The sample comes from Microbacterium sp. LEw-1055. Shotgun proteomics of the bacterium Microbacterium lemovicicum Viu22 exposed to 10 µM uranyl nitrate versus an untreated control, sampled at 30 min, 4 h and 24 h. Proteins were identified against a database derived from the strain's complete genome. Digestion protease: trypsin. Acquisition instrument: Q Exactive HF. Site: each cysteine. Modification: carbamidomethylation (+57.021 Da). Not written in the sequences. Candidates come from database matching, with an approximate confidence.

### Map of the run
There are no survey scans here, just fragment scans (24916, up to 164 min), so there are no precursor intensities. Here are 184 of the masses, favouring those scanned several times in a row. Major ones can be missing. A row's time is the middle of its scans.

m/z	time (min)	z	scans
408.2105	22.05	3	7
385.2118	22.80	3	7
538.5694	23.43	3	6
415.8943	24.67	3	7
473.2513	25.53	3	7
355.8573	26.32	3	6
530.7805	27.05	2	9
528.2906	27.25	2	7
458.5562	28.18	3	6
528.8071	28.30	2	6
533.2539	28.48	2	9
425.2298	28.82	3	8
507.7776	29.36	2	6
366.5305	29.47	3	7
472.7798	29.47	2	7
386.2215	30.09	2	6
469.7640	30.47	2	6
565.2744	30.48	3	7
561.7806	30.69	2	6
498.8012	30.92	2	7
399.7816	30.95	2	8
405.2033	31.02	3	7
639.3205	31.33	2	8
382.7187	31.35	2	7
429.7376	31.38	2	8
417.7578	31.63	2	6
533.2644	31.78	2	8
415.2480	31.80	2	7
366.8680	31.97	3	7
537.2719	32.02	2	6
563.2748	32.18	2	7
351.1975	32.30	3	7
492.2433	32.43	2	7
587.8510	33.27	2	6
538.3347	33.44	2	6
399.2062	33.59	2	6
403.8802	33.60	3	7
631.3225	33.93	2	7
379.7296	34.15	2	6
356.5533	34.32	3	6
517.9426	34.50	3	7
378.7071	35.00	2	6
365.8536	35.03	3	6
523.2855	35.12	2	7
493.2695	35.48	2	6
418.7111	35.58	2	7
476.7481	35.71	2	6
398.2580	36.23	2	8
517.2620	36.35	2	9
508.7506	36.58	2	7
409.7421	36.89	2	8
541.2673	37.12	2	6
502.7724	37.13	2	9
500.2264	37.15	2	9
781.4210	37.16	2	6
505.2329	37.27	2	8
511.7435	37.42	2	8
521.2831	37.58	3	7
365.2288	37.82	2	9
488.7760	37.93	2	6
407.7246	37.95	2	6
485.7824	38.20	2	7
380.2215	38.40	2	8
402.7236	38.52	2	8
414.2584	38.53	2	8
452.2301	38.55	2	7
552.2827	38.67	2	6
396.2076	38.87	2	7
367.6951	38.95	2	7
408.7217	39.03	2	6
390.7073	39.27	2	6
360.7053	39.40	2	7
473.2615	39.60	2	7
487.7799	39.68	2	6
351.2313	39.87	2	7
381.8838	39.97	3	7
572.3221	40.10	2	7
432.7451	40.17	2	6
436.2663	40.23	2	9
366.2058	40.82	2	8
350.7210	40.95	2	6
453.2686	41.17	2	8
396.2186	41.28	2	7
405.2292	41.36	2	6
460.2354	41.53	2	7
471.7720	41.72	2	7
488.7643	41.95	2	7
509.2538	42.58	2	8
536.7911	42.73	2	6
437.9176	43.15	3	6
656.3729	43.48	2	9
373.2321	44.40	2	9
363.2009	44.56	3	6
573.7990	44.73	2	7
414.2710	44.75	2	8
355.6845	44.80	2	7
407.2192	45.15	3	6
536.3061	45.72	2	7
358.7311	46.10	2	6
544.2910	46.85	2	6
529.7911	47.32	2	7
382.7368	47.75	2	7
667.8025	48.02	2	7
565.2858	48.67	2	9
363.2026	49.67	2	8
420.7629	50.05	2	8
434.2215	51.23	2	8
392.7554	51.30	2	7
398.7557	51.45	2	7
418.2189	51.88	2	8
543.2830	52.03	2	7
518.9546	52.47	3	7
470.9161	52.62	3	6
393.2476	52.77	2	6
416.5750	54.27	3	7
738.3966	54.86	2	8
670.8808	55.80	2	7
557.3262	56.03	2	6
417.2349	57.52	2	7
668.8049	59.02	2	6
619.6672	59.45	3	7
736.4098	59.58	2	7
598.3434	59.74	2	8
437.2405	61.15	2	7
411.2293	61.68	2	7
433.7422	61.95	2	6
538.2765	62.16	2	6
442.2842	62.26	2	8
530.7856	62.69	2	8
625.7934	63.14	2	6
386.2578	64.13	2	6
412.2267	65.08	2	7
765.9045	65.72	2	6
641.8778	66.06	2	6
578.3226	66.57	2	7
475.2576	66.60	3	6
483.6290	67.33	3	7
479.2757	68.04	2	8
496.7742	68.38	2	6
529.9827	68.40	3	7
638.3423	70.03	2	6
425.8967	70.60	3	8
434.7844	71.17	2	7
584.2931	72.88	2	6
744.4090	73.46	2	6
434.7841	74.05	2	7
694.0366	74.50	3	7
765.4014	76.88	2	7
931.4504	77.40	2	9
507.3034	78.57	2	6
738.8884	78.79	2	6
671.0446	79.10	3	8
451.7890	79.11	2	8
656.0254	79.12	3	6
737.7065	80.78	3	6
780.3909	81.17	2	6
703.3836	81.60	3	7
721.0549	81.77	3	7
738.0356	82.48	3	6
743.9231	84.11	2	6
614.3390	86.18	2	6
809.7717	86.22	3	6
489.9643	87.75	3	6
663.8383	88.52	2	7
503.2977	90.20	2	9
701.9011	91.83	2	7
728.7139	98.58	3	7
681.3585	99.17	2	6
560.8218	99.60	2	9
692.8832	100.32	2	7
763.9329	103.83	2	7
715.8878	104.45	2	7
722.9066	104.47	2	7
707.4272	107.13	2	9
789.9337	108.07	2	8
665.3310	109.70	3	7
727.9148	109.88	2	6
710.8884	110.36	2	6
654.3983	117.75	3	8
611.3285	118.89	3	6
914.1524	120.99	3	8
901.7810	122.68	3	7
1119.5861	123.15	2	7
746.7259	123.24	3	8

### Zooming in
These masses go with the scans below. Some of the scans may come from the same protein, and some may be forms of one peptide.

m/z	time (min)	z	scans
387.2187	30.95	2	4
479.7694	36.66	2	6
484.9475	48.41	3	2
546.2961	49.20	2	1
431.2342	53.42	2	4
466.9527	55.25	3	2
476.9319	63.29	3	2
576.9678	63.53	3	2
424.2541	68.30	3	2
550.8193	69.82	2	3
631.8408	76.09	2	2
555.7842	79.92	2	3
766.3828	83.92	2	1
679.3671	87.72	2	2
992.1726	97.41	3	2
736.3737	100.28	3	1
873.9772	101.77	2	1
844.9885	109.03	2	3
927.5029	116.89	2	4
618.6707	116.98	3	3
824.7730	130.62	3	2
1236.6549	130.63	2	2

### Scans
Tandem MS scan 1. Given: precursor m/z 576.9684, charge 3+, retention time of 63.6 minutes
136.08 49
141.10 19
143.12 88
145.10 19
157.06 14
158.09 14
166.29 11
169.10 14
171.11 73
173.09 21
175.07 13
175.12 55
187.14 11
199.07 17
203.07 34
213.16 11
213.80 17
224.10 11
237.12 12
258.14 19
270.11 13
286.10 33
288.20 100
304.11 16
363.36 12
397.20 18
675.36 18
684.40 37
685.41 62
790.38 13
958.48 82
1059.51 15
Call: VAESAVLTPADVTHYR, high, 90%
Peak annotations: imm(Y) = 136.08 | internal-PA-CO = 141.10 | a2 = 143.12 | y1-NH3 = 158.09 | internal-PA = 169.10 | b2 = 171.11 | y1 = 175.12 | internal-VL = 213.16 | internal-SAV = 258.14 | y5 = 675.36 | y6 = 790.38 | y8 = 958.48 | y9 = 1059.51

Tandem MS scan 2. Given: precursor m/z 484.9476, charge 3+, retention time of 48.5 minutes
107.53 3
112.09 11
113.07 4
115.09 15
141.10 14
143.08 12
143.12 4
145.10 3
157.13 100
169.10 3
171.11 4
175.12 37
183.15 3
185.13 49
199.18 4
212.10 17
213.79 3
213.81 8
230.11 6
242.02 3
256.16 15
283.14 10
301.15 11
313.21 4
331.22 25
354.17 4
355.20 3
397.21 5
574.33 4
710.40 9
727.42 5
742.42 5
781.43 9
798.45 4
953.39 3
Call: ALAAGTAVAPLADRR, high, 90%
Peak annotations: imm(R-NH3) = 112.09 | internal-AA-CO = 115.09 | internal-AP-CO = 141.10 | internal-AA = 143.08 | internal-AV-CO = 143.12 | a2 = 157.13 | internal-AP = 169.10 | internal-AV = 171.11 | y1 = 175.12 | b2 = 185.13 | internal-AGT-H2O = 212.10 | internal-AGT = 230.11 | b3 = 256.16 | internal-AAGT = 301.15 | y2-H2O = 313.21 | y2 = 331.22 | internal-PLAD = 397.21 | y6-NH3 = 710.40 | y6 = 727.42 | y7-NH3 = 781.43 | y7 = 798.45

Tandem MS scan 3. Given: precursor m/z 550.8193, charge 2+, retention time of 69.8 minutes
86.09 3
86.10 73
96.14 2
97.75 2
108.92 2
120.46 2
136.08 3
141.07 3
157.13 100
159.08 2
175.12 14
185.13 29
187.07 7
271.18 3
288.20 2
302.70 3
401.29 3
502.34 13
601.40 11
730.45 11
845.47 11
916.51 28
Call: AIADEVTIIR, very high, 99%
Peak annotations: imm(L/I) = 86.10 | a2 = 157.13 | internal-AD-CO = 159.08 | y1 = 175.12 | b2 = 185.13 | internal-AD = 187.07 | y2-NH3 = 271.18 | y2 = 288.20 | y3 = 401.29 | y4 = 502.34 | y5 = 601.40 | y6 = 730.45 | y7 = 845.47 | y8 = 916.51

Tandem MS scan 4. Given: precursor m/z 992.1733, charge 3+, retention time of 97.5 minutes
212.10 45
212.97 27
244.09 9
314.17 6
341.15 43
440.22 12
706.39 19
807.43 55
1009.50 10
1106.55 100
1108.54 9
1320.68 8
Call: VPNESETAETVRLEVTLPSDTPFTSVR, low, 60%; alternatively none of these, low, 40%
Peak annotations: internal-PN = 212.10 | internal-NE = 244.09 | internal-PNE = 341.15 | b4 = 440.22 | y6 = 706.39 | y7 = 807.43 | y9 = 1009.50 | y10 = 1106.55 | y12 = 1320.68

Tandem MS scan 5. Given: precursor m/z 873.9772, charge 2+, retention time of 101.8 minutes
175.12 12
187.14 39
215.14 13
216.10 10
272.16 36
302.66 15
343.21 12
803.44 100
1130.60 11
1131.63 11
Call: TLGMTIVIDPYTVPAR, high, 90%
Peak annotations: y1 = 175.12 | a2 = 187.14 | b2 = 215.14 | b3 = 272.16 | y3 = 343.21 | y7 = 803.44

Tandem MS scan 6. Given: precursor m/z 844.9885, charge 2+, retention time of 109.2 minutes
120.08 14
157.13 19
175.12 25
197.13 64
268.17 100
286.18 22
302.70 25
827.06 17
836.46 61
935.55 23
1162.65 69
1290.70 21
Call: LTALQGGLVSFNVLTR, high, 90%
Peak annotations: imm(F) = 120.08 | y1 = 175.12 | b2-H2O = 197.13 | b3-H2O = 268.17 | b3 = 286.18 | y7 = 836.46 | y8 = 935.55 | y11 = 1162.65 | y12 = 1290.70

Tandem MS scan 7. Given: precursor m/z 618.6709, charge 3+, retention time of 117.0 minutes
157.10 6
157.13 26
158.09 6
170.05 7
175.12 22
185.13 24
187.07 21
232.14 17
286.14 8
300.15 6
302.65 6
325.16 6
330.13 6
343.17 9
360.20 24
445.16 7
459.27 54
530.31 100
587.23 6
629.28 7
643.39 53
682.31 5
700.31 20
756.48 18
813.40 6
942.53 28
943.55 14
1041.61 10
Call: LAADEEAIVGELLAVQGR, very high, 99%
Peak annotations: internal-VG = 157.10 | a2 = 157.13 | y1-NH3 = 158.09 | y1 = 175.12 | b2 = 185.13 | internal-AD = 187.07 | y2 = 232.14 | internal-VGE = 286.14 | internal-GEL = 300.15 | internal-EEA = 330.13 | y3-NH3 = 343.17 | y3 = 360.20 | internal-ADEE = 445.16 | y4 = 459.27 | y5 = 530.31 | b6 = 629.28 | y6 = 643.39 | b7-H2O = 682.31 | b7 = 700.31 | y7 = 756.48 | b8 = 813.40 | y9 = 942.53 | y10 = 1041.61

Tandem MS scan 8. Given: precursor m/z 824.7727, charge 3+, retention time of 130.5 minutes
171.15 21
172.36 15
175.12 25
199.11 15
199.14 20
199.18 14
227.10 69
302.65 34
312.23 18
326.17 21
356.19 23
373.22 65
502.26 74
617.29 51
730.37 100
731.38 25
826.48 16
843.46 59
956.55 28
Call: VVLSQWLYSDPEVLILDEPTR, very high, 99%
Peak annotations: a2 = 171.15 | y1 = 175.12 | internal-PT = 199.11 | b2 = 199.14 | internal-PE = 227.10 | b3 = 312.23 | internal-PEV = 326.17 | y3-NH3 = 356.19 | y3 = 373.22 | y4 = 502.26 | y5 = 617.29 | y6 = 730.37 | b7 = 826.48 | y7 = 843.46 | y8 = 956.55

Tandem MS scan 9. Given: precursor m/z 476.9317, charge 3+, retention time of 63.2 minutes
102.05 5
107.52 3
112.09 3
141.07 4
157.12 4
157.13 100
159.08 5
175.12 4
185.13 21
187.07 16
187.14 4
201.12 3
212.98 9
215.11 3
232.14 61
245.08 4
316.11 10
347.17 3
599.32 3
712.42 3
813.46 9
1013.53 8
Call: AIADEVTIIRDGR, high, 90%
Peak annotations: imm(E) = 102.05 | imm(R-NH3) = 112.09 | a2 = 157.13 | internal-AD-CO = 159.08 | y1 = 175.12 | b2 = 185.13 | internal-AD = 187.07 | internal-VT = 201.12 | y2-NH3 = 215.11 | y2 = 232.14 | internal-DE = 245.08 | internal-ADE = 316.11 | y3 = 347.17 | b11++ = 599.32 | y7-NH3 = 813.46

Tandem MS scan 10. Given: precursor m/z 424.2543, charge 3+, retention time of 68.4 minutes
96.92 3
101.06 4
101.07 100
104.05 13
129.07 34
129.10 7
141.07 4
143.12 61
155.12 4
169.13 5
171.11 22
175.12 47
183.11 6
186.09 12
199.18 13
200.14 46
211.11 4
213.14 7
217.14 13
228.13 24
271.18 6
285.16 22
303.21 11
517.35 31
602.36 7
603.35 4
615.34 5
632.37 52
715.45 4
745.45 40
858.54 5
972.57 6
Call: GAGLNLIDTIKR, very high, 99%
Peak annotations: a2 = 101.07 | b2 = 129.07 | internal-GL-CO = 143.12 | internal-GL = 171.11 | y1 = 175.12 | b3 = 186.09 | y3-NH3++ = 200.14 | internal-LN = 228.13 | internal-GLN = 285.16 | y2 = 303.21 | y4 = 517.35 | y5-NH3 = 615.34 | y5 = 632.37 | y6 = 745.45 | y7 = 858.54 | y8 = 972.57

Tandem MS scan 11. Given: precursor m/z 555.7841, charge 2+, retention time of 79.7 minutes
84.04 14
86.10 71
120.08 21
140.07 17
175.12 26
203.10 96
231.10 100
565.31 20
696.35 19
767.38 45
Call: TELAMSVFGR, very high, 99%
Peak annotations: imm(E-H2O) = 84.04 | imm(L/I) = 86.10 | imm(F) = 120.08 | y1 = 175.12 | a2 = 203.10 | b2 = 231.10 | y5 = 565.31 | y6 = 696.35 | y7 = 767.38

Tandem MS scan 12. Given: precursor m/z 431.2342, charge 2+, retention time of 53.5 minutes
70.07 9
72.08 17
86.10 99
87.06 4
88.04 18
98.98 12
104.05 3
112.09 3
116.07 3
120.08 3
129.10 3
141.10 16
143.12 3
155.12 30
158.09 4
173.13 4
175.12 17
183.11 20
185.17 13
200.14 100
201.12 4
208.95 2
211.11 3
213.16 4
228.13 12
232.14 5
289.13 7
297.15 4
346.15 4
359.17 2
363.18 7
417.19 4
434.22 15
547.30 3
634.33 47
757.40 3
Call: NISIAGMR, low, 50%; alternatively NISLAGMR, low, 50%
The sequence fits with Ile and with Leu.
Peak annotations for the first candidate: imm(L/I) = 86.10 | a1 = 87.06 | imm(M) = 104.05 | imm(R-NH3) = 112.09 | y1-NH3 = 158.09 | internal-IS-CO = 173.13 | y1 = 175.12 | internal-IS-H2O = 183.11 | a2 = 200.14 | internal-IS = 201.12 | b2-NH3 = 211.11 | b2 = 228.13 | y2-NH3 = 289.13 | b3-H2O = 297.15 | y3-NH3 = 346.15 | y3 = 363.18 | y4-NH3 = 417.19 | y4 = 434.22 | y5 = 547.30 | y6 = 634.33

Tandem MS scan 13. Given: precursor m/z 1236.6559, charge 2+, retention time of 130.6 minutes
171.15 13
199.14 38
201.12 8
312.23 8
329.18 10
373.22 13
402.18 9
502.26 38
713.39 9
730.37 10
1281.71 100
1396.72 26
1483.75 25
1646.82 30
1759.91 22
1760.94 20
The same neutral mass as scan 8, in a different charge state and at about the same time. The peaks in common include that scan's b2, b3, y3, y4 and y6.
Call: VVLSQWLYSDPEVLILDEPTR, very high, 99%
Peak annotations: a2 = 171.15 | b2 = 199.14 | internal-LS = 201.12 | b3 = 312.23 | internal-LSQ = 329.18 | y3 = 373.22 | internal-SQW = 402.18 | y4 = 502.26 | b6 = 713.39 | y6 = 730.37 | y11 = 1281.71 | y12 = 1396.72 | y13 = 1483.75 | y14 = 1646.82 | y15 = 1759.91

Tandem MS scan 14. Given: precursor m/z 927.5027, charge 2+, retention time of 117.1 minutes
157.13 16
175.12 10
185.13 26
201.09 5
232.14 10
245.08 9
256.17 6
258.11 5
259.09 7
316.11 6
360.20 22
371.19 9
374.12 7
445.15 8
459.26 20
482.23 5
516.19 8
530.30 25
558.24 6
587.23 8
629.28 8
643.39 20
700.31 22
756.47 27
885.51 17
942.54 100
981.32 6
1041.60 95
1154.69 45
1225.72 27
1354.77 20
Same neutral mass as scan 7, at another charge and at about the same time. The peaks in common include that scan's y2, y3, y4, y5, y6, y7, y9 and y10.
Call: LAADEEAIVGELLAVQGR, very high, 99%
Peak annotations: a2 = 157.13 | y1 = 175.12 | b2 = 185.13 | internal-EA = 201.09 | y2 = 232.14 | internal-DE = 245.08 | b3 = 256.17 | internal-AAD = 258.11 | internal-EE = 259.09 | internal-ADE = 316.11 | y3 = 360.20 | b4 = 371.19 | internal-DEE = 374.12 | internal-ADEE = 445.15 | y4 = 459.26 | b5-H2O = 482.23 | y5 = 530.30 | b6 = 629.28 | y6 = 643.39 | b7 = 700.31 | y7 = 756.47 | y8 = 885.51 | y9 = 942.54 | y10 = 1041.60 | y11 = 1154.69 | y12 = 1225.72 | y13 = 1354.77

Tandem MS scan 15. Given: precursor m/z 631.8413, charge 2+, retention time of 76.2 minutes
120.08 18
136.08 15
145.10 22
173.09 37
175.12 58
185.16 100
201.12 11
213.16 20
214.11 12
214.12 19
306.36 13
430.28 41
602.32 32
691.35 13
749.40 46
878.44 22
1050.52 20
Call: LVTAEFGDLAAR, very high, 99%
Peak annotations: imm(F) = 120.08 | internal-TA-CO = 145.10 | internal-TA = 173.09 | y1 = 175.12 | a2 = 185.16 | internal-VT = 201.12 | b2 = 213.16 | y4 = 430.28 | y6 = 602.32 | y7 = 749.40 | y8 = 878.44 | y10 = 1050.52

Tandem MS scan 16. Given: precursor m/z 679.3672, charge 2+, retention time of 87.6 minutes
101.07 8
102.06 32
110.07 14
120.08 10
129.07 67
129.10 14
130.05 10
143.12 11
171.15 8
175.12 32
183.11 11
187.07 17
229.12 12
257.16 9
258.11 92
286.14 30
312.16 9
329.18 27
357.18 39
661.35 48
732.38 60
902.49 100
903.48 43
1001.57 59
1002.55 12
Call: AGEVVGIAGLMGAGR, very high, 99%
Peak annotations: a2 = 101.07 | imm(E) = 102.06 | b2 = 129.07 | y1 = 175.12 | internal-GE = 187.07 | internal-EV = 229.12 | b3 = 258.11 | internal-GEV = 286.14 | a4 = 329.18 | b4 = 357.18 | y7 = 661.35 | y8 = 732.38 | y10 = 902.49 | y11 = 1001.57

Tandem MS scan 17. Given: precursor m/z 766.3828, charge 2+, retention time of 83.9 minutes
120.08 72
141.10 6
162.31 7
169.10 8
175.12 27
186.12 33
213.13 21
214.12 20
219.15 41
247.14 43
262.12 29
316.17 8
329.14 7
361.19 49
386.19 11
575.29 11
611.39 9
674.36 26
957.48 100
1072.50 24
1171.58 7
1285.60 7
Call: VFNVDPADVTAPMR, high, 90%
Peak annotations: imm(F) = 120.08 | internal-PA-CO = 141.10 | internal-PA = 169.10 | y1 = 175.12 | internal-NV-CO = 186.12 | internal-NV = 214.12 | a2 = 219.15 | b2 = 247.14 | internal-FN = 262.12 | internal-NVD = 329.14 | b3 = 361.19 | y3-NH3 = 386.19 | y5 = 575.29 | y6 = 674.36 | b9 = 957.48 | y10 = 1072.50 | y11 = 1171.58

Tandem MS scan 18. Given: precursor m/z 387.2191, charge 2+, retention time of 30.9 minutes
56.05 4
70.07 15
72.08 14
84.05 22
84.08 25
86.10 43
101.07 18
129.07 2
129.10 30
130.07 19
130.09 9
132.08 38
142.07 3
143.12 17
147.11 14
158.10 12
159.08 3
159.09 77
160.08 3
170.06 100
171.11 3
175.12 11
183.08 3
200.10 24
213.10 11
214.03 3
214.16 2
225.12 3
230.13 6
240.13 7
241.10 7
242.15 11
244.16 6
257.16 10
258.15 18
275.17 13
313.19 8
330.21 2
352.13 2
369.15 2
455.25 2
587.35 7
Call: VAAAWAGK, high, 95%
Peak annotations: imm(V) = 72.08 | imm(K-NH3) = 84.08 | y1-H2O = 129.10 | y1-NH3 = 130.09 | a2 = 143.12 | y1 = 147.11 | imm(W) = 159.09 | b2 = 171.11 | a3 = 214.16 | b3 = 242.15 | y3-H2O = 257.16 | y3-NH3 = 258.15 | y3 = 275.17 | b4 = 313.19

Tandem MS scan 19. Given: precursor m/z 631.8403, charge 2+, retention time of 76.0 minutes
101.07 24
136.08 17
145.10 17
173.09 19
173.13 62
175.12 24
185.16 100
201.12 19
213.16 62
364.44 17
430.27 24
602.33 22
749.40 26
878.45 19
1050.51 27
Same precursor as scan 15 and at about the same time. Shared peaks include scan 15's b2, y1, y4, y6, y7, y8 and y10.
Call: LVTAEFGDLAAR, very high, 99%
Peak annotations: internal-TA-CO = 145.10 | internal-TA = 173.09 | internal-VT-CO = 173.13 | y1 = 175.12 | a2 = 185.16 | internal-VT = 201.12 | b2 = 213.16 | y4 = 430.27 | y6 = 602.33 | y7 = 749.40 | y8 = 878.45 | y10 = 1050.51

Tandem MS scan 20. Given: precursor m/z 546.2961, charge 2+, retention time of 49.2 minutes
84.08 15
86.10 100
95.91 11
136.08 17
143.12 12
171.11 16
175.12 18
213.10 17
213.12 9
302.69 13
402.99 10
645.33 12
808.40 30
Call: VAIYNENIR, very high, 99%
Peak annotations: imm(L/I) = 86.10 | imm(Y) = 136.08 | a2 = 143.12 | b2 = 171.11 | y1 = 175.12 | y5 = 645.33 | y6 = 808.40

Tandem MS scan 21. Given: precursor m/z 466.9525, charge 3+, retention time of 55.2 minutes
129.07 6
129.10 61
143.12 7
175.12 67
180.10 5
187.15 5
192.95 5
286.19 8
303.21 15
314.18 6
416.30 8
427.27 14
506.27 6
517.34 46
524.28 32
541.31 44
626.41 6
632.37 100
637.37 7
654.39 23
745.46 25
Relative to scan 10, the neutral mass is about 128.09 Da heavier. Shared peaks include scan 10's y1, y2, y4, y5 and y6. Shifted by that mass: that scan's b3 to 314.18 (b4 here).
Call: KGAGLNLIDTIKR, very high, 99%
Peak annotations: internal-GA = 129.07 | y1 = 175.12 | y2-NH3 = 286.19 | y2 = 303.21 | b4 = 314.18 | y3 = 416.30 | b5 = 427.27 | y4 = 517.34 | b6-NH3 = 524.28 | b6 = 541.31 | y5 = 632.37 | b7 = 654.39 | y6 = 745.46

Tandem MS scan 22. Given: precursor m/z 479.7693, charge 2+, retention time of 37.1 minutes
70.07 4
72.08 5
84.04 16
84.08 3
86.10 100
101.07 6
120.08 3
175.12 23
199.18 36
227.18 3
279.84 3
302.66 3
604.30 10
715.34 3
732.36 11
Call: LLQSNLDR, high, 90%
Peak annotations: imm(Q-NH3) = 84.04 | imm(L/I) = 86.10 | imm(Q) = 101.07 | y1 = 175.12 | a2 = 199.18 | b2 = 227.18 | y5 = 604.30 | y6-NH3 = 715.34 | y6 = 732.36

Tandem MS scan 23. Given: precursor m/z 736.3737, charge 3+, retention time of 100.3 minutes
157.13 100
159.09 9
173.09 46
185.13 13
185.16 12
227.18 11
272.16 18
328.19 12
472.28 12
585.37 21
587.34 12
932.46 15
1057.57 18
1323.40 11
Call: AIGEDEWVLHAASQDLPSLR, low, 60%; alternatively none of these, low, 40%
Peak annotations: a2 = 157.13 | imm(W) = 159.09 | b2 = 185.13 | y4 = 472.28 | y5 = 585.37 | y10 = 1057.57

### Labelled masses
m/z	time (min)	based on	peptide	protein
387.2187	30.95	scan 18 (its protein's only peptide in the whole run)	VAAAWAGK	YaeQ family protein (A0A2T7WVA9) (rests on one peptide)
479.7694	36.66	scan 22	LLQSNLDR	-
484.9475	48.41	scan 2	ALAAGTAVAPLADRR	-
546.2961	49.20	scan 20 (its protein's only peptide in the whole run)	VAIYNENIR	SGNH hydrolase (A0A147FA19) (rests on one peptide)
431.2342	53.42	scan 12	NISIAGMR (I or L uncertain)	Xylose ABC transporter ATP-binding protein (A0A4Y3QID6)
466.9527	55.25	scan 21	KGAGLNLIDTIKR	Xylose ABC transporter ATP-binding protein (A0A4Y3QID6)
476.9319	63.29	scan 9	AIADEVTIIRDGR	Xylose ABC transporter ATP-binding protein (A0A4Y3QID6)
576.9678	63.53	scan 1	VAESAVLTPADVTHYR	-
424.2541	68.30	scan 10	GAGLNLIDTIKR	Xylose ABC transporter ATP-binding protein (A0A4Y3QID6)
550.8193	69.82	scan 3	AIADEVTIIR	Xylose ABC transporter ATP-binding protein (A0A4Y3QID6)
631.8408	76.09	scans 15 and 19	LVTAEFGDLAAR	-
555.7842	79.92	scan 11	TELAMSVFGR	a variant or close relative of Xylose ABC transporter ATP-binding protein (A0A4Y3QID6)
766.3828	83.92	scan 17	VFNVDPADVTAPMR	-
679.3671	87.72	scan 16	AGEVVGIAGLMGAGR	Xylose ABC transporter ATP-binding protein (A0A4Y3QID6)
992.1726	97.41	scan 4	VPNESETAETVRLEVTLPSDTPFTSVR (uncertain)	-
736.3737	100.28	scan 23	AIGEDEWVLHAASQDLPSLR (uncertain)	-
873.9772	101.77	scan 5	TLGMTIVIDPYTVPAR	-
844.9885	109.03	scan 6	LTALQGGLVSFNVLTR	-
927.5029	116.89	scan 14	LAADEEAIVGELLAVQGR	-
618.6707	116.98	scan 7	LAADEEAIVGELLAVQGR	-
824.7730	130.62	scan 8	VVLSQWLYSDPEVLILDEPTR	Xylose ABC transporter ATP-binding protein (A0A4Y3QID6)
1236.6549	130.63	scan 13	VVLSQWLYSDPEVLILDEPTR	Xylose ABC transporter ATP-binding protein (A0A4Y3QID6)

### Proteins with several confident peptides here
- Scans 3, 8, 9, 10, 11, 12, 13, 16 and 21: 8 peptides of Xylose ABC transporter ATP-binding protein (xylG_1, A0A4Y3QID6, Microbacterium testaceum) or of its close relatives.